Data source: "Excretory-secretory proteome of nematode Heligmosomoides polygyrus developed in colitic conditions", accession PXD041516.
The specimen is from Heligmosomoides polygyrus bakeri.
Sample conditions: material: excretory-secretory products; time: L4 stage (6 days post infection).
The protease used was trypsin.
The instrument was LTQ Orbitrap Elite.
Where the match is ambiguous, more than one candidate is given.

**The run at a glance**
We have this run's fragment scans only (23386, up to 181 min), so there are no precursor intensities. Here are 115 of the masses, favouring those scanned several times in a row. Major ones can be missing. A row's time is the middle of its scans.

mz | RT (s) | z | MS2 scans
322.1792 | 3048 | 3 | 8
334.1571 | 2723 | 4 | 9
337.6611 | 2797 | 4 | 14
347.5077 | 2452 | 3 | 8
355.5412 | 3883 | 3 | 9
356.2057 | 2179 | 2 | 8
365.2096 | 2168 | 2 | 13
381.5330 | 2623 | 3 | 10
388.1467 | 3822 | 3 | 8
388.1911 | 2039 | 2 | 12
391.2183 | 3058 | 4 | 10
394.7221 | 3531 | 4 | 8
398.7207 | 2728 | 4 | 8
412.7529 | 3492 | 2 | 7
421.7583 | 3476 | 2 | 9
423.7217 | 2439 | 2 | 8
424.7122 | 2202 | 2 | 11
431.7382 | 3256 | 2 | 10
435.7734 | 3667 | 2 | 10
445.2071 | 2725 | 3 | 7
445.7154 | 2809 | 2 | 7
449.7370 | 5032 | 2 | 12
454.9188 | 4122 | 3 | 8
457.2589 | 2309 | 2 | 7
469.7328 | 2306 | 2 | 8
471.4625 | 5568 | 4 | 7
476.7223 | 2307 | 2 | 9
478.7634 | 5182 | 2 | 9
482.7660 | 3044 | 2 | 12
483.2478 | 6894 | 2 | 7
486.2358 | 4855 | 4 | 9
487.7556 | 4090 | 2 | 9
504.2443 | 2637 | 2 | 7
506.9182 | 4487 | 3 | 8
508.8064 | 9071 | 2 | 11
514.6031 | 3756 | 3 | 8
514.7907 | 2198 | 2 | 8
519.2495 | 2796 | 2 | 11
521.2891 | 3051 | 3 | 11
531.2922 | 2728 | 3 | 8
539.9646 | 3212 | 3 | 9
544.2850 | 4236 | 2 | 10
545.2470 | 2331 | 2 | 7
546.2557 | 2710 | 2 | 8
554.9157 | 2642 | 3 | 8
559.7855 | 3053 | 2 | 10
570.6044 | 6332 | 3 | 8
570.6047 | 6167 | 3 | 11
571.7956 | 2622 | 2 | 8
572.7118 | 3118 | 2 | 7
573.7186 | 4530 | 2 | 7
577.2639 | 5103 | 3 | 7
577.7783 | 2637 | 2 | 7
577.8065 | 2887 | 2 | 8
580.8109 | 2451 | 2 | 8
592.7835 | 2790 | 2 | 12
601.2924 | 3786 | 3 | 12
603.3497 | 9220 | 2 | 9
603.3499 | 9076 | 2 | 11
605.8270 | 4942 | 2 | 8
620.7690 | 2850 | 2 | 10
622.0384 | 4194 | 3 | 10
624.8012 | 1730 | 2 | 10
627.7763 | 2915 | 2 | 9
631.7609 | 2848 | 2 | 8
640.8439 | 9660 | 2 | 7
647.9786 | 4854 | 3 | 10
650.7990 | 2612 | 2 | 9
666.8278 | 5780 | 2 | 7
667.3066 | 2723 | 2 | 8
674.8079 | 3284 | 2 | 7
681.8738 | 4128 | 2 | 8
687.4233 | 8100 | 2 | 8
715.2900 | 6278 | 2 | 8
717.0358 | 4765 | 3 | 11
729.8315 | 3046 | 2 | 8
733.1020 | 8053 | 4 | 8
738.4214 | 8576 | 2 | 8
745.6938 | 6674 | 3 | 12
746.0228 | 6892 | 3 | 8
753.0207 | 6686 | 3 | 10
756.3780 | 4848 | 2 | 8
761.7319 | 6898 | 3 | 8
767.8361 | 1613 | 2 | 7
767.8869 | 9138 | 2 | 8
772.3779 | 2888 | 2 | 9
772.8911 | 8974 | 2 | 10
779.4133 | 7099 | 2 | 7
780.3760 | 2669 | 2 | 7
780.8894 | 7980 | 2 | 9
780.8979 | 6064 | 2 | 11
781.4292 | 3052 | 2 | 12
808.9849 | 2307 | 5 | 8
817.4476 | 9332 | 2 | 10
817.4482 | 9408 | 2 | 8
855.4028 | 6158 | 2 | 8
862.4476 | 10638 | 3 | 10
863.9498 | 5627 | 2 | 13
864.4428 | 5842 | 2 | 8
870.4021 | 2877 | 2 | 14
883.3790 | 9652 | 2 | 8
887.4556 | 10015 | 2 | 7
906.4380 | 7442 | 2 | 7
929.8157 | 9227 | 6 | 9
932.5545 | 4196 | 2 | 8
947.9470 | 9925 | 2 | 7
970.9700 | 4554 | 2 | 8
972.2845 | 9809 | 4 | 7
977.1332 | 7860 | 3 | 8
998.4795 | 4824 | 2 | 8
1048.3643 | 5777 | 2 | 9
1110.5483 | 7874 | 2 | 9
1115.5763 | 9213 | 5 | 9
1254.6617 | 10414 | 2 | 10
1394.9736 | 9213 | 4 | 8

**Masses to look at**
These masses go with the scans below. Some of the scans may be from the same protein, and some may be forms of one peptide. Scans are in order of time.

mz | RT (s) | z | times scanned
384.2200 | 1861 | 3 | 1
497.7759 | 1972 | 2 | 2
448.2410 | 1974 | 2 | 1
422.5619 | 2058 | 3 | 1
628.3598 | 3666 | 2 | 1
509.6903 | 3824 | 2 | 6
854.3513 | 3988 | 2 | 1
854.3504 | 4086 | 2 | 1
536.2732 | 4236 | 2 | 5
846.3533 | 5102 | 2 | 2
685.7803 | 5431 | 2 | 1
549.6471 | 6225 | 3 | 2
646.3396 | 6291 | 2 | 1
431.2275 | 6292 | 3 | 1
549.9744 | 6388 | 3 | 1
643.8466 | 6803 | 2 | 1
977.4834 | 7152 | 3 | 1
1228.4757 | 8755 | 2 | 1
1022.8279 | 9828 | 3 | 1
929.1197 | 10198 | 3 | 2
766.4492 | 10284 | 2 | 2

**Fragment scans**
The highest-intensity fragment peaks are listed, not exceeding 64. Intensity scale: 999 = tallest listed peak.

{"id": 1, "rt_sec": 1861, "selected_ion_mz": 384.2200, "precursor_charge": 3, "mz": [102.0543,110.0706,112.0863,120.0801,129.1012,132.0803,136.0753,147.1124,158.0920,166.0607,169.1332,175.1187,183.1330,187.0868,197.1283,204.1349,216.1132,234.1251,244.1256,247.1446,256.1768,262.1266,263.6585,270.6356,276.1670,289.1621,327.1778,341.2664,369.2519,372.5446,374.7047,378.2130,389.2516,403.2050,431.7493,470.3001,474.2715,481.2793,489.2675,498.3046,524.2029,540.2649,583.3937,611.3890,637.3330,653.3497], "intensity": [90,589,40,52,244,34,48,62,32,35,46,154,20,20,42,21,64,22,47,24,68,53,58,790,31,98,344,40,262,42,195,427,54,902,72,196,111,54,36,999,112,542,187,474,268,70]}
Peaks accounted for:
* 175.1187 = y1 +R
* 289.1621 = y2 +N
* 403.2050 = y3 +N
* 540.2649 = y4 +H
* 270.6356 = y4(2+)
* 653.3497 = y5 +I
* 327.1778 = y5(2+)
* 256.1768 = b2 +RV
* 498.3046 = b4 +LE
* 611.3890 = b5 +I
* 431.7493 = b7(2+) +HN
* 158.0920 = y1-17
* 489.2675 = y8-17(2+)
* 120.0801 = b2-17(2+)
* 481.2793 = b4-17
* 341.2664 = a3
* 583.3937 = a5
* 378.2130 = precursor-18(3+)
* 102.0543 = imm(E)
* 110.0706 = imm(H)
* 112.0863 = imm(R-17)
Possible peptides:
#1 RVLEIHNNR (confidence 0.99)

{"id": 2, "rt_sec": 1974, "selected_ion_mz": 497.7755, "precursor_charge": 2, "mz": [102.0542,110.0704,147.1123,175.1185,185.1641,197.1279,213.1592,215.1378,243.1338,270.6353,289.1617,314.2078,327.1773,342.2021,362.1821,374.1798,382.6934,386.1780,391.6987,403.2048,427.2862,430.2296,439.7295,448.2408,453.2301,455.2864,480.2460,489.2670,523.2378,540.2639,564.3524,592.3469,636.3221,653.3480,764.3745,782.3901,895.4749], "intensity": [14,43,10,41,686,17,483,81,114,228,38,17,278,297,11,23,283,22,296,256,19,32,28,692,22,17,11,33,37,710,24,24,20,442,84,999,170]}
Compared with scan 1, this peptide measures about 156.10 Da lighter. The peaks in common include scan 1's y1, y2, y3, y4, y4(2+), y5 and y5(2+). Shifted by that mass: that scan's b4 to 342.2021 (b3 here), b5 to 455.2864 (b4 here).
Peaks accounted for:
* 175.1185 = y1 +R
* 289.1617 = y2 +N
* 403.2048 = y3 +N
* 540.2639 = y4 +H
* 270.6353 = y4(2+)
* 653.3480 = y5 +I
* 327.1773 = y5(2+)
* 782.3901 = y6 +E
* 391.6987 = y6(2+)
* 895.4749 = y7 +L
* 448.2408 = y7(2+)
* 213.1592 = b2 +VL
* 342.2021 = b3 +E
* 455.2864 = b4 +I
* 592.3469 = b5 +H
* 386.1780 = y3-17
* 523.2378 = y4-17
* 636.3221 = y5-17
* 764.3745 = y6-18
* 382.6934 = y6-18(2+)
* 439.7295 = y7-17(2+)
* 185.1641 = a2
* 314.2078 = a3
* 564.3524 = a5
* 489.2670 = precursor-17(2+)
* 215.1378 = internal-LE-28
* 243.1338 = internal-LE
* 102.0542 = imm(E)
* 110.0704 = imm(H)
Possible peptides:
#1 VLEIHNNR (confidence 0.99)

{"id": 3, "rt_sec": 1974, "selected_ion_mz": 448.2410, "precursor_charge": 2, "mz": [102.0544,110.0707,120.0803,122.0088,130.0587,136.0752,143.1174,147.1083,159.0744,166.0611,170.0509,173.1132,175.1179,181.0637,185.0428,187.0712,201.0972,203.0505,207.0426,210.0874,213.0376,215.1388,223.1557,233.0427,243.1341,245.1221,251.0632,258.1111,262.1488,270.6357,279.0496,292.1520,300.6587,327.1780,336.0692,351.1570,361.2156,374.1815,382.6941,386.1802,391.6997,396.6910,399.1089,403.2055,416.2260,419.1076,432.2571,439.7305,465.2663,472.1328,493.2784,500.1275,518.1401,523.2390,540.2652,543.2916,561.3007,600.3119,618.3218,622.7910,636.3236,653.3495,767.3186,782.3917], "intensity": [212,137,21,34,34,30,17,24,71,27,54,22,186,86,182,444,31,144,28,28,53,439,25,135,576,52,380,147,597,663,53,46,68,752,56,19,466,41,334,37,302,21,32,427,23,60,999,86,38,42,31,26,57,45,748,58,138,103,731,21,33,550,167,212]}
Compared with scan 2, this peptide measures about 99.07 Da lighter. Shared peaks include scan 2's y1, y3, y4, y4(2+), y5, y5(2+), y6 and y6(2+). Moved by the same mass: that scan's b3 to 243.1341 (b2 here), b5 to 493.2784 (b4 here).
Peaks accounted for:
* 175.1179 = y1 +R
* 403.2055 = y3 +NN
* 540.2652 = y4 +H
* 270.6357 = y4(2+)
* 653.3495 = y5 +I
* 327.1780 = y5(2+)
* 782.3917 = y6 +E
* 391.6997 = y6(2+)
* 243.1341 = b2 +LE
* 493.2784 = b4 +IH
* 386.1802 = y3-17
* 523.2390 = y4-17
* 636.3236 = y5-17
* 382.6941 = y6-18(2+)
* 215.1388 = a2
* 439.7305 = precursor-17(2+)
* 102.0544 = imm(E)
* 110.0707 = imm(H)
Possible peptides:
#1 LEIHNNR (confidence 0.98)

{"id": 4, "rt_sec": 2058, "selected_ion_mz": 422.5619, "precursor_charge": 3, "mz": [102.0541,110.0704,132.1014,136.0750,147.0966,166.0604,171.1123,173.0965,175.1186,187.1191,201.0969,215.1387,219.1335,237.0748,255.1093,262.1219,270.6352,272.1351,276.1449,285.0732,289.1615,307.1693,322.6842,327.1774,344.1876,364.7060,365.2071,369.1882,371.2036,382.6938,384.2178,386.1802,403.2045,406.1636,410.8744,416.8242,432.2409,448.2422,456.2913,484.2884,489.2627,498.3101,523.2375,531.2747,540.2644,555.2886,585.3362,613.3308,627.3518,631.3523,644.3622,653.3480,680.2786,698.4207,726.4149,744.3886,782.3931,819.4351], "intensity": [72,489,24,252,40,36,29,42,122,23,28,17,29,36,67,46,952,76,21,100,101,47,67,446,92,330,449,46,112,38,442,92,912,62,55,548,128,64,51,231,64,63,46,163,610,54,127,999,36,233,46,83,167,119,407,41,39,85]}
Relative to scan 1, the neutral mass is about 115.03 Da heavier. Shared peaks include scan 1's y1, y2, y3, y4, y4(2+), y5 and y5(2+). Moved by the same mass, divided by the ion's charge: that scan's b2 to 371.2036 (b3 here), b4 to 613.3308 (b5 here), b5 to 726.4149 (b6 here), b7(2+) to 489.2627 (b8(2+) here).
Peaks accounted for:
* 175.1186 = y1 +R
* 289.1615 = y2 +N
* 403.2045 = y3 +N
* 540.2644 = y4 +H
* 270.6352 = y4(2+)
* 653.3480 = y5 +I
* 327.1774 = y5(2+)
* 782.3931 = y6 +E
* 448.2422 = y7(2+) +L
* 384.2178 = y9(3+) +RV
* 272.1351 = b2 +DR
* 371.2036 = b3 +V
* 484.2884 = b4 +L
* 613.3308 = b5 +E
* 307.1693 = b5(2+)
* 726.4149 = b6 +I
* 432.2409 = b7(2+) +H
* 489.2627 = b8(2+) +N
* 386.1802 = y3-17
* 523.2375 = y4-17
* 262.1219 = y4-17(2+)
* 382.6938 = y6-18(2+)
* 255.1093 = b2-17
* 456.2913 = a4
* 585.3362 = a5
* 698.4207 = a6
* 102.0541 = imm(E)
* 110.0704 = imm(H)
Possible peptides:
#1 DRVLEIHNNR (confidence 0.99)

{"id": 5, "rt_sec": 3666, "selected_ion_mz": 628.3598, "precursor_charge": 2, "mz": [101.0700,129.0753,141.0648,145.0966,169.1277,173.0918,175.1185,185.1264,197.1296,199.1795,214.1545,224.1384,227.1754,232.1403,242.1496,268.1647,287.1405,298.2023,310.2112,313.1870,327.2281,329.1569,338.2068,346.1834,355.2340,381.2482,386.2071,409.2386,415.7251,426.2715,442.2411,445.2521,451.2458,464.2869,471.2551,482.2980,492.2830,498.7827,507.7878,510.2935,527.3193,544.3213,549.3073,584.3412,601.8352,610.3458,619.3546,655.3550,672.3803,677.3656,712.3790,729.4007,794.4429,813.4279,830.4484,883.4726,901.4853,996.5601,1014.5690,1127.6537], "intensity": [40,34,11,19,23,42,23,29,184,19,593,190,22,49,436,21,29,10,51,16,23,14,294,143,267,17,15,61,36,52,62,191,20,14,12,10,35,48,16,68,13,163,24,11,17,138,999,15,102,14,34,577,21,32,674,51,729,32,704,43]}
Peaks accounted for:
* 175.1185 = y1 +R
* 232.1403 = y2 +G
* 346.1834 = y3 +N
* 445.2521 = y4 +V
* 544.3213 = y5 +V
* 672.3803 = y6 +Q
* 729.4007 = y7 +G
* 830.4484 = y8 +T
* 415.7251 = y8(2+)
* 901.4853 = y9 +A
* 451.2458 = y9(2+)
* 1014.5690 = y10 +L
* 507.7878 = y10(2+)
* 1127.6537 = y11 +L
* 242.1496 = b2 +QL
* 355.2340 = b3 +L
* 426.2715 = b4 +A
* 527.3193 = b5 +T
* 584.3412 = b6 +G
* 329.1569 = y3-17
* 655.3550 = y6-17
* 712.3790 = y7-17
* 813.4279 = y8-17
* 883.4726 = y9-18
* 442.2411 = y9-18(2+)
* 996.5601 = y10-18
* 498.7827 = y10-18(2+)
* 224.1384 = b2-18
* 338.2068 = b3-17
* 510.2935 = b5-17
* 794.4429 = b8-17
* 101.0700 = a1
* 214.1545 = a2
* 619.3546 = precursor-18(2+)
* 145.0966 = internal-AT-28
* 173.0918 = internal-AT
* 185.1264 = internal-LA
* 199.1795 = internal-LL-28
* 227.1754 = internal-LL
* 313.1870 = internal-VVN
Possible peptides:
#1 QLLATGQVVNGR (confidence 0.99)

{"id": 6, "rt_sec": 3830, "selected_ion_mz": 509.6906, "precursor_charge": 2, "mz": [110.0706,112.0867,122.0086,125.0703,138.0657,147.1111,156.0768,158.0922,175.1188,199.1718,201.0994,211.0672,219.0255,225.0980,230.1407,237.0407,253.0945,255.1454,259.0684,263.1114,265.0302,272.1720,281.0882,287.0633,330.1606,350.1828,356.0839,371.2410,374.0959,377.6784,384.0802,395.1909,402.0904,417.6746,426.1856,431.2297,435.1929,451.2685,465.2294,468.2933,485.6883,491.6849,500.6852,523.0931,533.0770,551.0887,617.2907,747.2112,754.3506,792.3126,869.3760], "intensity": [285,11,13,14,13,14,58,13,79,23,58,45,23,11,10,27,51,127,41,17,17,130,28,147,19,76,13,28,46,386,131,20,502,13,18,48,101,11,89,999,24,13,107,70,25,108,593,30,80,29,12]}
Peaks accounted for: no assignments
Possible peptides: unassigned

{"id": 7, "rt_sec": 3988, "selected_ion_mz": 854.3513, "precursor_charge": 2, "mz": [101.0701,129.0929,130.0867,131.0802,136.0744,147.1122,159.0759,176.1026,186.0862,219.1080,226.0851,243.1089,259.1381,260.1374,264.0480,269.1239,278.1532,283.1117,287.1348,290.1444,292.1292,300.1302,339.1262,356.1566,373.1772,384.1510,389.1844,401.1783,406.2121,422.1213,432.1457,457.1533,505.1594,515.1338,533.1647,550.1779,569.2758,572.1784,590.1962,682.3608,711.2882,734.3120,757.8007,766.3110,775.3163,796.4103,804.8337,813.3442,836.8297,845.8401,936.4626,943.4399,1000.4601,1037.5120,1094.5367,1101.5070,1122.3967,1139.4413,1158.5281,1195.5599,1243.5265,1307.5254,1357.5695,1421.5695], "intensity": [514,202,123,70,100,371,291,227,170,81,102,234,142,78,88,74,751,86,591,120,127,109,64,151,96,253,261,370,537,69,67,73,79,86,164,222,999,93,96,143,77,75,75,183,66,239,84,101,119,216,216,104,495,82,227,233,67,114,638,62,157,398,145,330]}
Peaks accounted for:
* 147.1122 = y1 +K
* 278.1532 = y2 +M
* 406.2121 = y3 +Q
* 569.2758 = y4 +Y
* 682.3608 = y5 +I
* 796.4103 = y6 +N
* 943.4399 = y7 +M(+15.99)
* 1000.4601 = y8 +G
* 1101.5070 = y9 +T
* 1158.5281 = y10 +G
* 1307.5254 = y11 +C(+45.99)
* 1421.5695 = y12 +N
* 711.2882 = y12(2+)
* 775.3163 = y13(2+) +Q
* 159.0759 = b2 +TG
* 287.1348 = b3 +Q
* 401.1783 = b4 +N
* 550.1779 = b5 +C(+45.99)
* 130.0867 = y1-17
* 389.1844 = y3-17
* 936.4626 = y8-64
* 1037.5120 = y9-64
* 1094.5367 = y10-64
* 1243.5265 = y11-64
* 1357.5695 = y12-64
* 766.3110 = y13-18(2+)
* 269.1239 = b3-18
* 384.1510 = b4-17
* 1122.3967 = b11-17
* 131.0802 = a2
* 259.1381 = a3
* 845.8401 = precursor-17(2+)
* 186.0862 = internal-GQ
* 243.1089 = internal-QN
* 264.0480 = internal-NC(+45.99)
* 292.1292 = internal-YQ
* 300.1302 = internal-GQN
* 101.0701 = imm(Q)
* 136.0744 = imm(Y)
Possible peptides:
#1 TGQNC(+45.99)GTGM(+15.99)NIYQMK (confidence 0.99)

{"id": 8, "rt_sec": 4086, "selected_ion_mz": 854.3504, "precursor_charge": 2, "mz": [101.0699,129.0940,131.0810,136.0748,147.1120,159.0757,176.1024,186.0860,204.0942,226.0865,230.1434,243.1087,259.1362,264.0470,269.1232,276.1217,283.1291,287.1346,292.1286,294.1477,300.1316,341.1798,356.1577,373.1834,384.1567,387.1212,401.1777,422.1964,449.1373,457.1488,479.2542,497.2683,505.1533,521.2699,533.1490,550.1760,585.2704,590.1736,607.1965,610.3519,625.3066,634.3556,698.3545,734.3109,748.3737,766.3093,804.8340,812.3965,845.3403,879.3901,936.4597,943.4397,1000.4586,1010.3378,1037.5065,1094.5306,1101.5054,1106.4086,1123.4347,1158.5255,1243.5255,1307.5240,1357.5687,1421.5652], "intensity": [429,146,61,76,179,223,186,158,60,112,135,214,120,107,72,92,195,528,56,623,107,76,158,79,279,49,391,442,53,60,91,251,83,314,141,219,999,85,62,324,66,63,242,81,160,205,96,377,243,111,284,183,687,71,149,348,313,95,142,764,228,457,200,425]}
The same precursor as scan 7, but 2 min later. A modification may sit on another residue here, which would move the fragments between the two sites. Recurring here: scan 7's b5, y1, y7, y8, y9, y10, y11 and y12.
Peaks accounted for:
* 147.1120 = y1 +K
* 294.1477 = y2 +M(+15.99)
* 585.2704 = y4 +YQ
* 698.3545 = y5 +I
* 812.3965 = y6 +N
* 943.4397 = y7 +M
* 1000.4586 = y8 +G
* 1101.5054 = y9 +T
* 1158.5255 = y10 +G
* 1307.5240 = y11 +C(+45.99)
* 1421.5652 = y12 +N
* 159.0757 = b2 +TG
* 287.1346 = b3 +Q
* 401.1777 = b4 +N
* 550.1760 = b5 +C(+45.99)
* 607.1965 = b6 +G
* 1123.4347 = b11
* 521.2699 = y4-64
* 634.3556 = y5-64
* 936.4597 = y8-64
* 1037.5065 = y9-64
* 1094.5306 = y10-64
* 1243.5255 = y11-64
* 1357.5687 = y12-64
* 766.3093 = y13-18(2+)
* 269.1232 = b3-18
* 533.1490 = b5-17
* 590.1736 = b6-17
* 1106.4086 = b11-17
* 131.0810 = a2
* 373.1834 = a4
* 845.3403 = precursor-18(2+)
* 186.0860 = internal-GQ
* 243.1087 = internal-QN
* 264.0470 = internal-NC(+45.99)
* 292.1286 = internal-YQ
* 300.1316 = internal-GQN
* 101.0699 = imm(Q)
* 136.0748 = imm(Y)
Possible peptides:
#1 TGQNC(+45.99)GTGMNIYQM(+15.99)K (confidence 0.99)

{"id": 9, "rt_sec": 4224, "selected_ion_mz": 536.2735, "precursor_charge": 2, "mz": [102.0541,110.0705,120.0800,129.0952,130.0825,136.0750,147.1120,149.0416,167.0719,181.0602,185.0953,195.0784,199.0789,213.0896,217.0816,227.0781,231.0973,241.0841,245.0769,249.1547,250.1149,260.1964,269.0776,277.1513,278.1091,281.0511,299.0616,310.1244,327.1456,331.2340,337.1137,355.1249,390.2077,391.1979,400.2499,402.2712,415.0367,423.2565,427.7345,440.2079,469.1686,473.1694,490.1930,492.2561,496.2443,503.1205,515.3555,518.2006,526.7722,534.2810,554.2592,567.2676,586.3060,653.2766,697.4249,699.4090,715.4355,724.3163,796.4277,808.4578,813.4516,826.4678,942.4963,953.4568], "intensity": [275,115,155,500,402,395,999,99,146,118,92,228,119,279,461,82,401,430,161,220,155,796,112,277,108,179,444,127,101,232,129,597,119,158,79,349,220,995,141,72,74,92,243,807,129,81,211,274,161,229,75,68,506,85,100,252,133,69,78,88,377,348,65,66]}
Peaks accounted for:
* 147.1120 = y1 +K
* 260.1964 = y2 +L
* 423.2565 = y3 +Y
* 699.4090 = y5 +YI
* 813.4516 = y6 +N
* 942.4963 = y7 +E
* 796.4277 = y6-17
* 241.0841 = b2-18
* 355.1249 = b3-18
* 102.0541 = a1
* 231.0973 = a2
* 391.1979 = internal-NYI
* 554.2592 = internal-NYIY
* 136.0750 = imm(Y)
Possible peptides:
#1 EENYIYLK (confidence 0.99)

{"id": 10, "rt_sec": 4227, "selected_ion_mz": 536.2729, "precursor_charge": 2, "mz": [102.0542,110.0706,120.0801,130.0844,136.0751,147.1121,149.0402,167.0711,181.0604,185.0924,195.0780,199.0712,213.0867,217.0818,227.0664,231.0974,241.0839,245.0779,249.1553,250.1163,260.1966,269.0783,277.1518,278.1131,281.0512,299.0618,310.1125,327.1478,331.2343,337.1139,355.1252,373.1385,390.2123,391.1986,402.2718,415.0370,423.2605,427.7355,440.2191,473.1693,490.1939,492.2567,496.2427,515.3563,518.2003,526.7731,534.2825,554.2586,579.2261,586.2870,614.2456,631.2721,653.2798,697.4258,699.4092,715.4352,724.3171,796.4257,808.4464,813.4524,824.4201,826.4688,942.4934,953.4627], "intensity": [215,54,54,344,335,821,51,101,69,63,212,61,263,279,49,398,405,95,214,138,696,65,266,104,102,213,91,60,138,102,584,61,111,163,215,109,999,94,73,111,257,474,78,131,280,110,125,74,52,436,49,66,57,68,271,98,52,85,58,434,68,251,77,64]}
Same precursor as scan 9 and at about the same time. The peaks in common include scan 9's y1, y2, y3, y5, y6 and y7.
Peaks accounted for:
* 147.1121 = y1 +K
* 260.1966 = y2 +L
* 423.2605 = y3 +Y
* 699.4092 = y5 +YI
* 813.4524 = y6 +N
* 942.4934 = y7 +E
* 373.1385 = b3 +EEN
* 130.0844 = y1-17
* 796.4257 = y6-17
* 241.0839 = b2-18
* 355.1252 = b3-18
* 631.2721 = b5-18
* 102.0542 = a1
* 231.0974 = a2
* 250.1163 = internal-NY-28
* 278.1131 = internal-NY
* 391.1986 = internal-NYI
* 440.2191 = internal-YIY
* 554.2586 = internal-NYIY
* 136.0751 = imm(Y)
Possible peptides:
#1 EENYIYLK (confidence 0.99)

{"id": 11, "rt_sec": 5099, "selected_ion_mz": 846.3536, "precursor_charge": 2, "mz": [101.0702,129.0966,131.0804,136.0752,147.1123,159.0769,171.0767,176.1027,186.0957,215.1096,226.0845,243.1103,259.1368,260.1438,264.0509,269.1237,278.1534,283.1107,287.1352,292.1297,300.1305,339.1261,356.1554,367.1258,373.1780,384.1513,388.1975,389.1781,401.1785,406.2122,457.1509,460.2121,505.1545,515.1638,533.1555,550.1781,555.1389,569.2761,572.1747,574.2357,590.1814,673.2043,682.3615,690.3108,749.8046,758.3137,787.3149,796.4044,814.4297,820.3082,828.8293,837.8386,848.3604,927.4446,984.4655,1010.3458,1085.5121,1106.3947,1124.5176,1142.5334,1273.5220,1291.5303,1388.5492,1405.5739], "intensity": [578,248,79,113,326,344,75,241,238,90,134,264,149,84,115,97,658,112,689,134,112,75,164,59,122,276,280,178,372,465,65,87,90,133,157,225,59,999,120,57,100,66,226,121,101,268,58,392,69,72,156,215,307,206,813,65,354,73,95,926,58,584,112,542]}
Compared with scan 8, the neutral mass is about 15.99 Da lighter. Recurring here: that scan's b2, b3, b4, b5 and y1. Shifted by that mass: that scan's y2 to 278.1534, y4 to 569.2761, y5 to 682.3615, y6 to 796.4044, y7 to 927.4446.
Peaks accounted for:
* 147.1123 = y1 +K
* 278.1534 = y2 +M
* 406.2122 = y3 +Q
* 569.2761 = y4 +Y
* 682.3615 = y5 +I
* 796.4044 = y6 +N
* 927.4446 = y7 +M
* 984.4655 = y8 +G
* 1085.5121 = y9 +T
* 1142.5334 = y10 +G
* 1291.5303 = y11 +C(+45.99)
* 1405.5739 = y12 +N
* 159.0769 = b2 +TG
* 287.1352 = b3 +Q
* 401.1785 = b4 +N
* 550.1781 = b5 +C(+45.99)
* 1010.3458 = b10
* 260.1438 = y2-18
* 1124.5176 = y10-18
* 1273.5220 = y11-18
* 1388.5492 = y12-17
* 758.3137 = y13-18(2+)
* 787.3149 = y14-17(2+)
* 269.1237 = b3-18
* 384.1513 = b4-17
* 131.0804 = a2
* 259.1368 = a3
* 837.8386 = precursor-17(2+)
* 243.1103 = internal-QN
* 292.1297 = internal-YQ
* 300.1305 = internal-GQN
* 101.0702 = imm(Q)
* 136.0752 = imm(Y)
Possible peptides:
#1 TGQNC(+45.99)GTGMNIYQMK (confidence 0.99)

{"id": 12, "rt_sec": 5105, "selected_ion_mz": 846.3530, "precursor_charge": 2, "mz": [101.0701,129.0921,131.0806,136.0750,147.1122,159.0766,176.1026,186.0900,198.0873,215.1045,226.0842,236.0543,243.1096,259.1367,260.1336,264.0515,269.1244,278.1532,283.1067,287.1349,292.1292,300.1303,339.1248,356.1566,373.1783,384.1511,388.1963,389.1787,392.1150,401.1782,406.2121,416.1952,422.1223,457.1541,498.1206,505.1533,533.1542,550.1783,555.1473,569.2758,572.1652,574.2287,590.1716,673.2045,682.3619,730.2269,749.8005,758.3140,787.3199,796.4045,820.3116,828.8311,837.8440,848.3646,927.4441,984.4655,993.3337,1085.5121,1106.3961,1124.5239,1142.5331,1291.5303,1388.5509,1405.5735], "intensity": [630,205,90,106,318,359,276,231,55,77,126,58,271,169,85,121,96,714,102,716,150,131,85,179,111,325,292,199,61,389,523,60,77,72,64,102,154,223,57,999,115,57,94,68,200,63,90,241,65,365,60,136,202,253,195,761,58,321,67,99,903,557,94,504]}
Same precursor as scan 11 and at about the same time. Recurring here: that scan's y5, y6, y7, y8, y9, y10, y11 and y12.
Peaks accounted for:
* 147.1122 = y1 +K
* 278.1532 = y2 +M
* 406.2121 = y3 +Q
* 569.2758 = y4 +Y
* 682.3619 = y5 +I
* 796.4045 = y6 +N
* 927.4441 = y7 +M
* 984.4655 = y8 +G
* 1085.5121 = y9 +T
* 1142.5331 = y10 +G
* 1291.5303 = y11 +C(+45.99)
* 1405.5735 = y12 +N
* 159.0766 = b2 +TG
* 287.1349 = b3 +Q
* 401.1782 = b4 +N
* 550.1783 = b5 +C(+45.99)
* 1124.5239 = y10-18
* 1388.5509 = y12-17
* 758.3140 = y13-18(2+)
* 787.3199 = y14-17(2+)
* 269.1244 = b3-18
* 384.1511 = b4-17
* 533.1542 = b5-17
* 590.1716 = b6-17
* 131.0806 = a2
* 837.8440 = precursor-17(2+)
* 243.1096 = internal-QN
* 292.1292 = internal-YQ
* 300.1303 = internal-GQN
* 416.1952 = internal-GMNI
* 101.0701 = imm(Q)
* 136.0750 = imm(Y)
Possible peptides:
#1 TGQNC(+45.99)GTGMNIYQMK (confidence 0.99)

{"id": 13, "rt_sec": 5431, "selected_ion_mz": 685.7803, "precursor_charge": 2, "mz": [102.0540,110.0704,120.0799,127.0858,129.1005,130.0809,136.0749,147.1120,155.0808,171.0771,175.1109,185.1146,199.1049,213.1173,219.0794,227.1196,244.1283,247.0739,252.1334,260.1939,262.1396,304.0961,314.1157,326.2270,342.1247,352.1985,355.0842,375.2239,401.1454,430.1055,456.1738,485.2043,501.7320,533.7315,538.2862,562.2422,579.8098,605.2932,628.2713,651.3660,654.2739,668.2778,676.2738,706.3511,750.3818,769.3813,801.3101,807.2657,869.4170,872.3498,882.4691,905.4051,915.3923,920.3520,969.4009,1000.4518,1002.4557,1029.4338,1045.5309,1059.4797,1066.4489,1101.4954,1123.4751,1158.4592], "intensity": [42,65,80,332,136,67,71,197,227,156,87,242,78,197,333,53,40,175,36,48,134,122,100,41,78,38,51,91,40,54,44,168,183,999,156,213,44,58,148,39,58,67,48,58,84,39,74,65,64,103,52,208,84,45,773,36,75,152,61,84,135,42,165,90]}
Peaks accounted for:
* 147.1120 = y1 +K
* 262.1396 = y2 +D
* 375.2239 = y3 +L
* 538.2862 = y4 +Y
* 651.3660 = y5 +I
* 915.3923 = y7 +DC(+45.99)
* 1029.4338 = y8 +N
* 1158.4592 = y9 +E
* 628.2713 = y10(2+) +P
* 342.1247 = b3 +DPE
* 456.1738 = b4 +N
* 129.1005 = y1-18
* 244.1283 = y2-18
* 102.0540 = imm(E)
* 136.0749 = imm(Y)
Possible peptides:
#1 DPENDC(+45.99)IYLDK (confidence 0.99)

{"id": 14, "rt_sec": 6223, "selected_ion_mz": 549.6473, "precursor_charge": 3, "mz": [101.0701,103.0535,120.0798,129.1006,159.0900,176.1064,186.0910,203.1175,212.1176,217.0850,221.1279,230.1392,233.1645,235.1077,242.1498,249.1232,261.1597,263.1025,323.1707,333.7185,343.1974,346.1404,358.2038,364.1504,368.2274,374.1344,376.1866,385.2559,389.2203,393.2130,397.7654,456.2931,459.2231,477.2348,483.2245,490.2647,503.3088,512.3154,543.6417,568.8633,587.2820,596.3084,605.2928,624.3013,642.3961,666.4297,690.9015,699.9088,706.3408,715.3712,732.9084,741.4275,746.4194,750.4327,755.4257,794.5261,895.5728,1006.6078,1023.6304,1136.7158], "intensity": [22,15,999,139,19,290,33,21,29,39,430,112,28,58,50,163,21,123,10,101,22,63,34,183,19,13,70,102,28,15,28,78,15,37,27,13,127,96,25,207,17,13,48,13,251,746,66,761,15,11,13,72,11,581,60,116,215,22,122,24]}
Peaks accounted for:
* 385.2559 = y3 +PIR
* 456.2931 = y4 +A
* 666.4297 = y6 +PL
* 333.7185 = y6(2+)
* 794.5261 = y7 +K
* 397.7654 = y7(2+)
* 895.5728 = y8 +T
* 1023.6304 = y9 +Q
* 512.3154 = y9(2+)
* 1136.7158 = y10 +L
* 568.8633 = y10(2+)
* 642.3961 = y11(2+) +F
* 699.9088 = y12(2+) +D
* 750.4327 = y13(2+) +T
* 249.1232 = b2 +FT
* 364.1504 = b3 +D
* 624.3013 = b5 +FL
* 368.2274 = y3-17
* 1006.6078 = y9-17
* 503.3088 = y9-18(2+)
* 690.9015 = y12-18(2+)
* 741.4275 = y13-18(2+)
* 346.1404 = b3-18
* 221.1279 = a2
* 596.3084 = a5
* 543.6417 = precursor-18(3+)
* 233.1645 = internal-FL-28
* 235.1077 = internal-DF-28
* 242.1498 = internal-LQ
* 261.1597 = internal-FL
* 263.1025 = internal-DF
* 343.1974 = internal-LQT
* 376.1866 = internal-DFL
* 389.2203 = internal-FLQ
* 477.2348 = internal-TDFL
* 490.2647 = internal-FLQT
* 101.0701 = imm(Q)
* 120.0798 = imm(F)
Possible peptides:
#1 FTDFLQTKPLAPIR (confidence 0.99)

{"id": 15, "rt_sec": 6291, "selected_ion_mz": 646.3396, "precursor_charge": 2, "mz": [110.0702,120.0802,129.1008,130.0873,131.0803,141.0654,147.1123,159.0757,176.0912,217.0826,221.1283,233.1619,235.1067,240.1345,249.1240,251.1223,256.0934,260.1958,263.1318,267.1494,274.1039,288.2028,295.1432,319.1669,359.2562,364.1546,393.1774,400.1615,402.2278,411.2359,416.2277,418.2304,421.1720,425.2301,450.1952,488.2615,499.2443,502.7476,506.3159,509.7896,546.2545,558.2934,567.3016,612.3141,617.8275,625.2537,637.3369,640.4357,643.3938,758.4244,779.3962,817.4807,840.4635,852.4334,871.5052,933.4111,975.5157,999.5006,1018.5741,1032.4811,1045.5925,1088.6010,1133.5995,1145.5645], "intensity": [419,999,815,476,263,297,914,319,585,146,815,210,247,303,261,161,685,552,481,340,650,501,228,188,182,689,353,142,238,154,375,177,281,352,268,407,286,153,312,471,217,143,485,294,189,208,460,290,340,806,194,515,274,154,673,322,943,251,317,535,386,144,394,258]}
Peaks accounted for:
* 147.1123 = y1 +K
* 260.1958 = y2 +I
* 643.3938 = y5 +HFV
* 758.4244 = y6 +D
* 871.5052 = y7 +I
* 1018.5741 = y8 +F
* 509.7896 = y8(2+)
* 1133.5995 = y9 +D
* 567.3016 = y9(2+)
* 617.8275 = y10(2+) +T
* 159.0757 = b2 +GT
* 274.1039 = b3 +D
* 421.1720 = b4 +F
* 933.4111 = b8
* 1032.4811 = b9 +V
* 1145.5645 = b10 +I
* 129.1008 = y1-18
* 130.0873 = y1-17
* 558.2934 = y9-18(2+)
* 141.0654 = b2-18
* 256.0934 = b3-18
* 131.0803 = a2
* 393.1774 = a4
* 637.3369 = precursor-18(2+)
* 217.0826 = internal-TD
* 400.1615 = internal-DHF
* 110.0702 = imm(H)
* 120.0802 = imm(F)
Possible peptides:
#1 GTDFIDHFVIK (confidence 0.99)

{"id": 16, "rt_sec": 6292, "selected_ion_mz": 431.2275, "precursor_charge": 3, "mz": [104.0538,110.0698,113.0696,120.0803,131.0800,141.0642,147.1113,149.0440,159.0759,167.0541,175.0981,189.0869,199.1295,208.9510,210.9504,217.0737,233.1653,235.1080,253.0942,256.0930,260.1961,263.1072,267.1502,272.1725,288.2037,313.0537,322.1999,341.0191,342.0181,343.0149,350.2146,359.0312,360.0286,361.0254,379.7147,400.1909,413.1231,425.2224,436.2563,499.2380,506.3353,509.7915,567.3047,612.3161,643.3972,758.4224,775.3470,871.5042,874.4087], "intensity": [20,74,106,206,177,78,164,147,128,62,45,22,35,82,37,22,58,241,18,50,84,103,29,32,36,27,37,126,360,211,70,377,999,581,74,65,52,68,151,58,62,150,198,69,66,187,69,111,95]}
The same neutral mass as scan 15, at another charge and at about the same time. Recurring here: scan 15's b2, y1, y2, y5, y6, y7, y8(2+) and y9(2+).
Peaks accounted for:
* 147.1113 = y1 +K
* 260.1961 = y2 +I
* 506.3353 = y4 +FV
* 643.3972 = y5 +H
* 322.1999 = y5(2+)
* 758.4224 = y6 +D
* 379.7147 = y6(2+)
* 871.5042 = y7 +I
* 436.2563 = y7(2+)
* 509.7915 = y8(2+) +F
* 567.3047 = y9(2+) +D
* 159.0759 = b2 +GT
* 141.0642 = b2-18
* 256.0930 = b3-18
* 131.0800 = a2
* 425.2224 = precursor-18(3+)
* 110.0698 = imm(H)
* 120.0803 = imm(F)
Possible peptides:
#1 GTDFIDHFVIK (confidence 0.99)

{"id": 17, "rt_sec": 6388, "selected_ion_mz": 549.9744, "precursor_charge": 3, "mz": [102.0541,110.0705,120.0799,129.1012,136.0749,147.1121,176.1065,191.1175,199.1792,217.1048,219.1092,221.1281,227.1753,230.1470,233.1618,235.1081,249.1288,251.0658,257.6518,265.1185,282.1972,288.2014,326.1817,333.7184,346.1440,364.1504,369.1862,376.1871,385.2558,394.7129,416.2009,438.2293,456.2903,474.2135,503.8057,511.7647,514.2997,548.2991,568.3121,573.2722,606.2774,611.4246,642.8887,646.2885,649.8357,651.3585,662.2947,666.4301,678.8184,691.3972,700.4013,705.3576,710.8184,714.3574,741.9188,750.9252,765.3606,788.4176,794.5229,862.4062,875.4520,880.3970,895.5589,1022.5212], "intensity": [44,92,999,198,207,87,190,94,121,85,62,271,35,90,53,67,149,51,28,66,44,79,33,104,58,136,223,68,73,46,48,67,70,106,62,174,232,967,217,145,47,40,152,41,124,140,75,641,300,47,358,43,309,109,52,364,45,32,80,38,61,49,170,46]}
Against scan 14, this peptide measures about 0.98 Da heavier. Recurring here: scan 14's b3, y3, y4, y6, y6(2+) and y7. Moved by the same mass, divided by the ion's charge: scan 14's y11(2+) to 642.8887, y12(2+) to 700.4013, y13(2+) to 750.9252.
Peaks accounted for:
* 288.2014 = y2 +IR
* 385.2558 = y3 +P
* 456.2903 = y4 +A
* 666.4301 = y6 +PL
* 333.7184 = y6(2+)
* 794.5229 = y7 +K
* 642.8887 = y11(2+)
* 700.4013 = y12(2+) +D
* 750.9252 = y13(2+) +T
* 364.1504 = b3 +FTD
* 503.8057 = y9-18(2+)
* 691.3972 = y12-18(2+)
* 741.9188 = y13-18(2+)
* 346.1440 = b3-18
* 221.1281 = a2
* 376.1871 = internal-DFL
* 120.0799 = imm(F)
Possible peptides:
#1 FTDFLQ(+0.98)TKPLAPIR (confidence 0.95)

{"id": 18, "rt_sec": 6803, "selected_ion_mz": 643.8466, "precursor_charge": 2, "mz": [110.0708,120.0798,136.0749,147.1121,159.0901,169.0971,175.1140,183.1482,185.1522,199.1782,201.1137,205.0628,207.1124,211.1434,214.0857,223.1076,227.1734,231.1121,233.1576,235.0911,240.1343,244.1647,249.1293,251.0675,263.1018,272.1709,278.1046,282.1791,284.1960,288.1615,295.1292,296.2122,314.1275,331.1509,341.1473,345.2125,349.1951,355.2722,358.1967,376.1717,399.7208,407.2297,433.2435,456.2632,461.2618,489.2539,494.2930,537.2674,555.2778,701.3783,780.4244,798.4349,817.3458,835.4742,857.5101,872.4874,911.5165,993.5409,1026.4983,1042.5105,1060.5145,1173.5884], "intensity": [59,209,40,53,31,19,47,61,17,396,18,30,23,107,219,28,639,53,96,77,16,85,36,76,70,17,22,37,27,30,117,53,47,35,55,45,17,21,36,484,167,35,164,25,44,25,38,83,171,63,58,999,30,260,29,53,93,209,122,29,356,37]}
Peaks accounted for:
* 147.1121 = y1 +K
* 244.1647 = y2 +P
* 345.2125 = y3 +T
* 701.3783 = y7
* 798.4349 = y8 +P
* 399.7208 = y8(2+)
* 911.5165 = y9 +L
* 456.2632 = y9(2+)
* 1060.5145 = y10 +C(+45.99)
* 1173.5884 = y11 +L
* 227.1734 = b2 +LL
* 376.1717 = b3 +C(+45.99)
* 489.2539 = b4 +L
* 780.4244 = y8-18
* 1042.5105 = y10-18
* 199.1782 = a2
* 461.2618 = a4
* 183.1482 = internal-LP-28
* 211.1434 = internal-LP
* 341.1473 = internal-PGGE
* 555.2778 = internal-PGGELT
Possible peptides:
#1 LLC(+45.99)LPGGELTPK (confidence 0.99)

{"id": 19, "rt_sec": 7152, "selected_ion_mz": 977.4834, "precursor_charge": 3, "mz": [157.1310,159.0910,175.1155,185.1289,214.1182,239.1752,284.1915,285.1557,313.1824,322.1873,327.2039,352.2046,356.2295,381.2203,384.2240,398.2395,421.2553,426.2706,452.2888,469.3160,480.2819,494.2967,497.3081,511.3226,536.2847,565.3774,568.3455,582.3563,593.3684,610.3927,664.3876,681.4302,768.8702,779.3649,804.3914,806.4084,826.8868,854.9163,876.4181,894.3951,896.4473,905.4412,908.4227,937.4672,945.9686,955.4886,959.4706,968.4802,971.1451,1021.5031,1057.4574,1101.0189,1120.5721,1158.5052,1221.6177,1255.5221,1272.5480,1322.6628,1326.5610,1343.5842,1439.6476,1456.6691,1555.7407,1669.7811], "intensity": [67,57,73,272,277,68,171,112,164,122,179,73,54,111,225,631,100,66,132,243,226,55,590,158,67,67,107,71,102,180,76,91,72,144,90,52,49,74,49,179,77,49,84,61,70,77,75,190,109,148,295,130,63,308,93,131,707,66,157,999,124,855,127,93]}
Peaks accounted for:
* 908.4227 = y8
* 1021.5031 = y9 +L
* 1120.5721 = y10 +V
* 1221.6177 = y11 +T
* 1322.6628 = y12 +T
* 1669.7811 = y15 +EM(+15.99)A
* 768.8702 = b14(2+)
* 804.3914 = b15(2+) +A
* 854.9163 = b16(2+) +T
* 905.4412 = b17(2+) +T
* 826.8868 = y15-17(2+)
* 945.9686 = b18-18(2+)
* 971.1451 = precursor-18(3+)
Possible peptides:
#1 KKGEFVGNATLDEM(+15.99)ATTVLDSVTEETK as its M+1 isotope (confidence 0.90)

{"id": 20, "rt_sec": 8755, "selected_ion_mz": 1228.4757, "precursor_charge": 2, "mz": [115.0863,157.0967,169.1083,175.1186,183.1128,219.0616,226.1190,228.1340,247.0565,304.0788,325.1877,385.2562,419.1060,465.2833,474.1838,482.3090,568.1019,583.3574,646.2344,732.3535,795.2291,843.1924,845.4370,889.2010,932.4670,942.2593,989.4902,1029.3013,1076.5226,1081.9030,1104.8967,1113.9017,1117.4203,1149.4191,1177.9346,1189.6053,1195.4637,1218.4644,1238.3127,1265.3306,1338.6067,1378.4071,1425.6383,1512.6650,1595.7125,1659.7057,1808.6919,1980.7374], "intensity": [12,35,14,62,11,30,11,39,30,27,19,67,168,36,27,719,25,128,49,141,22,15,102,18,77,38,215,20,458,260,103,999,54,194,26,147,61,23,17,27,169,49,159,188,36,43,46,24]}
Peaks accounted for:
* 175.1186 = y1 +R
* 385.2562 = y3 +PL
* 482.3090 = y4 +P
* 583.3574 = y5 +T
* 732.3535 = y6 +C(+45.99)
* 845.4370 = y7 +L
* 932.4670 = y8 +S
* 989.4902 = y9 +G
* 1076.5226 = y10 +S
* 1189.6053 = y11 +I
* 1338.6067 = y12 +C(+45.99)
* 1425.6383 = y13 +S
* 1512.6650 = y14 +S
* 1659.7057 = y15 +M(+15.99)
* 1808.6919 = y16 +C(+45.99)
* 1980.7374 = y18 +GD
* 1113.9017 = y20(2+) +PC(+45.99)
* 1149.4191 = y21(2+) +A
* 1177.9346 = y22(2+) +G
* 157.0967 = b2 +VG
* 228.1340 = b3 +A
* 325.1877 = b4 +P
* 474.1838 = b5 +C(+45.99)
* 646.2344 = b7 +GD
* 795.2291 = b8 +C(+45.99)
* 942.2593 = b9 +M(+15.99)
* 1029.3013 = b10 +S
* 1265.3306 = b12 +SC(+45.99)
* 1378.4071 = b13 +I
* 465.2833 = y4-17
* 1595.7125 = y15-64
* 1081.9030 = y20-64(2+)
* 1104.8967 = y20-18(2+)
* 1117.4203 = y21-64(2+)
* 1195.4637 = precursor-64(2+)
* 1218.4644 = precursor-18(2+)
* 219.0616 = internal-PC(+45.99)-28
* 226.1190 = internal-GAP
* 247.0565 = internal-PC(+45.99)
* 304.0788 = internal-PC(+45.99)G
* 419.1060 = internal-PC(+45.99)GD
* 568.1019 = internal-PC(+45.99)GDC(+45.99)
Possible peptides:
#1 VGAPC(+45.99)GDC(+45.99)M(+15.99)SSC(+45.99)ISGSLC(+45.99)TPPLR as its M+2 isotope (confidence 0.90)

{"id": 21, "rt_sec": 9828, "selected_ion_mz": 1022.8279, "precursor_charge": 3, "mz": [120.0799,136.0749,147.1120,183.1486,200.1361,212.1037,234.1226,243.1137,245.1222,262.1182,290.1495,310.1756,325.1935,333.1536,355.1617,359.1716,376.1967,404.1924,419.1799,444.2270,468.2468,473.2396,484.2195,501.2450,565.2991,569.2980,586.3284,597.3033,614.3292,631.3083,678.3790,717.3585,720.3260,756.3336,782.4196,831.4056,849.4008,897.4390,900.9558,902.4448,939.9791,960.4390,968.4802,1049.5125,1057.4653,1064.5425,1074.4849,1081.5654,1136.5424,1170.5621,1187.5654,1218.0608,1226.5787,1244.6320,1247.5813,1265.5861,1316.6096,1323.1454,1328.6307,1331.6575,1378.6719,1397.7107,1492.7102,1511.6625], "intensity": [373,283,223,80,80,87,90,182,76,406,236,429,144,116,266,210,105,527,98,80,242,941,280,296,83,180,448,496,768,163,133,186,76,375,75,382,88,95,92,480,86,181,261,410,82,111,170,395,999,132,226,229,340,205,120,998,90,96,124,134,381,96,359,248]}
Peaks accounted for:
* 147.1120 = y1 +K
* 310.1756 = y2 +Y
* 473.2396 = y3 +Y
* 586.3284 = y4 +I
* 717.3585 = y5 +M
* 831.4056 = y6 +N
* 902.4448 = y7 +A
* 1049.5125 = y8 +F
* 1136.5424 = y9 +S
* 1265.5861 = y10 +E
* 1378.6719 = y11 +L
* 1492.7102 = y12 +N
* 1226.5787 = y21(2+)
* 290.1495 = b3 +AAF
* 404.1924 = b4 +N
* 501.2450 = b5 +P
* 614.3292 = b6 +L
* 782.4196 = b8 +PA
* 897.4390 = b9 +D
* 968.4802 = b10 +A
* 1081.5654 = b11 +I
* 1244.6320 = b12 +Y
* 1331.6575 = b13 +S
* 569.2980 = y4-17
* 1247.5813 = y10-18
* 1218.0608 = y21-17(2+)
* 484.2195 = b5-17
* 597.3033 = b6-17
* 1064.5425 = b11-17
* 376.1967 = a4
* 212.1037 = internal-NP
* 234.1226 = internal-FN-28
* 262.1182 = internal-FN
* 333.1536 = internal-AFN
* 355.1617 = internal-PADA
* 359.1716 = internal-FNP
* 468.2468 = internal-PADAI
* 565.2991 = internal-PLPADA
* 631.3083 = internal-PADAIY
* 120.0799 = imm(F)
* 136.0749 = imm(Y)
Possible peptides:
#1 AAFNPLPADAIYSNQNLESFANMIYYK as its M+1 isotope (confidence 0.99)

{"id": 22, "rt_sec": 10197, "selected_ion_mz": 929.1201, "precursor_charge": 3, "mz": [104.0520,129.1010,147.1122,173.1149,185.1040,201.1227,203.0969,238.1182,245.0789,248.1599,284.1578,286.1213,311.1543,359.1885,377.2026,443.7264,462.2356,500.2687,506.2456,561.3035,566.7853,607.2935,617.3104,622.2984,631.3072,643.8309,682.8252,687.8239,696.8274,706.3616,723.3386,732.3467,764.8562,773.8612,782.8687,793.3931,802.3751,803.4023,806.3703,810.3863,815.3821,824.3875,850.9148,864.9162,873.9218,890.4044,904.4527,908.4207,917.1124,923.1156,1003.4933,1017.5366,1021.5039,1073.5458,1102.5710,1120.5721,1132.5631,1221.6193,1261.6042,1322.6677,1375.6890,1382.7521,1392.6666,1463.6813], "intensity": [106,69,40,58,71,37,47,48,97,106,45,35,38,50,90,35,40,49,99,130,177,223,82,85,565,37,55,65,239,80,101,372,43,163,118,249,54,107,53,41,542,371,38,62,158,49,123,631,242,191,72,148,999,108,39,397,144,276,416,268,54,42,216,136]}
Peaks accounted for:
* 147.1122 = y1 +K
* 248.1599 = y2 +T
* 377.2026 = y3 +E
* 506.2456 = y4 +E
* 607.2935 = y5 +T
* 706.3616 = y6 +V
* 793.3931 = y7 +S
* 908.4207 = y8 +D
* 1021.5039 = y9 +L
* 1120.5721 = y10 +V
* 1221.6193 = y11 +T
* 1322.6677 = y12 +T
* 462.2356 = b4
* 561.3035 = b5 +V
* 803.4023 = b8 +GNA
* 904.4527 = b9 +T
* 1017.5366 = b10 +L
* 1132.5631 = b11 +D
* 566.7853 = b11(2+)
* 1261.6042 = b12 +E
* 631.3072 = b12(2+)
* 696.8274 = b13(2+) +M
* 1463.6813 = b14 +A
* 732.3467 = b14(2+)
* 782.8687 = b15(2+) +T
* 129.1010 = y1-18
* 359.1885 = y3-18
* 890.4044 = y8-18
* 1003.4933 = y9-18
* 1102.5710 = y10-18
* 1375.6890 = y13-18
* 443.7264 = b9-18(2+)
* 500.2687 = b10-18(2+)
* 622.2984 = b12-18(2+)
* 687.8239 = b13-18(2+)
* 723.3386 = b14-18(2+)
* 773.8612 = b15-18(2+)
* 824.3875 = b16-18(2+)
* 873.9218 = b17-18(2+)
* 923.1156 = precursor-18(3+)
* 201.1227 = internal-TV
* 245.0789 = internal-DE
* 104.0520 = imm(M)
Possible peptides:
#1 KGEFVGNATLDEMATTVLDSVTEETK (confidence 0.99)

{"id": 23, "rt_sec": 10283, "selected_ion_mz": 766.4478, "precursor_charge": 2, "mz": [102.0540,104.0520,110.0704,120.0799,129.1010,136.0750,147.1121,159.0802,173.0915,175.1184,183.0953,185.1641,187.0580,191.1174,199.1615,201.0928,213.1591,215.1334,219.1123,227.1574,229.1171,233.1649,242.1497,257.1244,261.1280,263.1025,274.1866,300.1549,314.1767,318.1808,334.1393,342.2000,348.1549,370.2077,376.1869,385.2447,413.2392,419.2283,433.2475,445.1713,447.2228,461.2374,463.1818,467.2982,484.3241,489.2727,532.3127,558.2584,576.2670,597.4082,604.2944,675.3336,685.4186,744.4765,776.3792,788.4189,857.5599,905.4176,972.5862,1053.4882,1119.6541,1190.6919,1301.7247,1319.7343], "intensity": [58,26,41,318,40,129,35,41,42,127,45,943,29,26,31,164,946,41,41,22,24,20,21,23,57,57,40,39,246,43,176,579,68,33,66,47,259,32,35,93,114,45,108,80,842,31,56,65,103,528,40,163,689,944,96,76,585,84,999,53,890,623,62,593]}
Peaks accounted for:
* 175.1184 = y1 +R
* 274.1866 = y2 +V
* 484.3241 = y4 +PI
* 597.4082 = y5 +L
* 744.4765 = y6 +F
* 857.5599 = y7 +L
* 972.5862 = y8 +D
* 1119.6541 = y9 +F
* 1190.6919 = y10 +A
* 1319.7343 = y11 +E
* 213.1591 = b2 +VL
* 342.2000 = b3 +E
* 413.2392 = b4 +A
* 675.3336 = b6 +FD
* 788.4189 = b7 +L
* 467.2982 = y4-17
* 1301.7247 = y11-18
* 185.1641 = a2
* 385.2447 = a4
* 191.1174 = internal-AF-28
* 219.1123 = internal-AF
* 229.1171 = internal-DL
* 263.1025 = internal-FD
* 334.1393 = internal-AFD
* 348.1549 = internal-EAF
* 376.1869 = internal-FDL
* 447.2228 = internal-AFDL
* 461.2374 = internal-LEAF
* 463.1818 = internal-EAFD
* 489.2727 = internal-DLFL
* 102.0540 = imm(E)
* 120.0799 = imm(F)
Possible peptides:
#1 VLEAFDLFLPIVR (confidence 0.99)

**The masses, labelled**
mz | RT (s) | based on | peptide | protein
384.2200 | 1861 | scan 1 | RVLEIHNNR | Venom allergen/ancylostoma secreted protein-like 2 isoform 1 (G4XWW7)
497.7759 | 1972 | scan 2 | VLEIHNNR | Venom allergen/ancylostoma secreted protein-like 2 isoform 1 (G4XWW7)
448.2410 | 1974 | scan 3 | LEIHNNR | Venom allergen/ancylostoma secreted protein-like 2 isoform 1 (G4XWW7)
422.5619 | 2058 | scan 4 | DRVLEIHNNR | Venom allergen/ancylostoma secreted protein-like 2 isoform 1 (G4XWW7)
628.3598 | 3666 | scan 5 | QLLATGQVVNGR | Venom allergen/ancylostoma secreted protein-like 2 isoform 1 (G4XWW7)
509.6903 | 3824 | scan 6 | unknown | -
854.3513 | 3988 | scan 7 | TGQNC(+45.99)GTGM(+15.99)NIYQMK | Venom allergen/ancylostoma secreted protein-like 2 isoform 1 (G4XWW7)
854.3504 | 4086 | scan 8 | TGQNC(+45.99)GTGMNIYQM(+15.99)K | Venom allergen/ancylostoma secreted protein-like 2 isoform 1 (G4XWW7)
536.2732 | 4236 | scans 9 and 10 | EENYIYLK | Piwi domain-containing protein (A0A183FQV4)
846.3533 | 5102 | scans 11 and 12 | TGQNC(+45.99)GTGMNIYQMK | Venom allergen/ancylostoma secreted protein-like 2 isoform 1 (G4XWW7)
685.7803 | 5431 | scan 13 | DPENDC(+45.99)IYLDK | TFIIIC_sub6 domain-containing protein (A0A183FQV5)
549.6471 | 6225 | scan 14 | FTDFLQTKPLAPIR | Venom allergen/ancylostoma secreted protein-like 2 isoform 1 (G4XWW7)
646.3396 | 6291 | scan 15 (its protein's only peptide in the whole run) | GTDFIDHFVIK | Uncharacterized protein (A0A183FIT3) (rests on one peptide)
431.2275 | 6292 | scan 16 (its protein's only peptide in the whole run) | GTDFIDHFVIK | Uncharacterized protein (A0A183FIT3) (rests on one peptide)
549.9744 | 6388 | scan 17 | FTDFLQ(+0.98)TKPLAPIR | Venom allergen/ancylostoma secreted protein-like 2 isoform 1 (G4XWW7)
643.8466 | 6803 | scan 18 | LLC(+45.99)LPGGELTPK | adenosine deaminase (A0A183F9L2)
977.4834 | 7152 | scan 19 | KKGEFVGNATLDEM(+15.99)ATTVLDSVTEETK as its M+1 isotope | Piwi domain-containing protein (A0A183FQV4)
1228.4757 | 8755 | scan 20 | VGAPC(+45.99)GDC(+45.99)M(+15.99)SSC(+45.99)ISGSLC(+45.99)TPPLR as its M+2 isotope | Venom allergen/ancylostoma secreted protein-like 2 isoform 1 (G4XWW7)
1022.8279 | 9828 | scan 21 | AAFNPLPADAIYSNQNLESFANMIYYK as its M+1 isotope | Venom allergen/ancylostoma secreted protein-like 2 isoform 1 (G4XWW7)
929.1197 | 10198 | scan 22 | KGEFVGNATLDEMATTVLDSVTEETK | Piwi domain-containing protein (A0A183FQV4)
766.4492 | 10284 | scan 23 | VLEAFDLFLPIVR | adenosine deaminase (A0A183F9L2)

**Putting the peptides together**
- Scans 1, 2, 3, 4, 5, 7, 8, 11, 12, 14, 17, 20 and 21: 9 peptides of Venom allergen/ancylostoma secreted protein-like 2 isoform 1 (G4XWW7). These scans cover residues 117-143, 282-291, 293-319, 390-403 and 446-468 of its 471 residues.
- Scans 9, 10, 19 and 22: 3 peptides of Piwi domain-containing protein (HPBE_LOCUS10154, A0A183FQV4). These scans cover residues 65-99 of its 135 residues.
- Scans 18 and 23: 2 peptides of adenosine deaminase (HPBE_LOCUS2855, A0A183F9L2). These scans cover residues 82-94 and 127-138 of its 262 residues.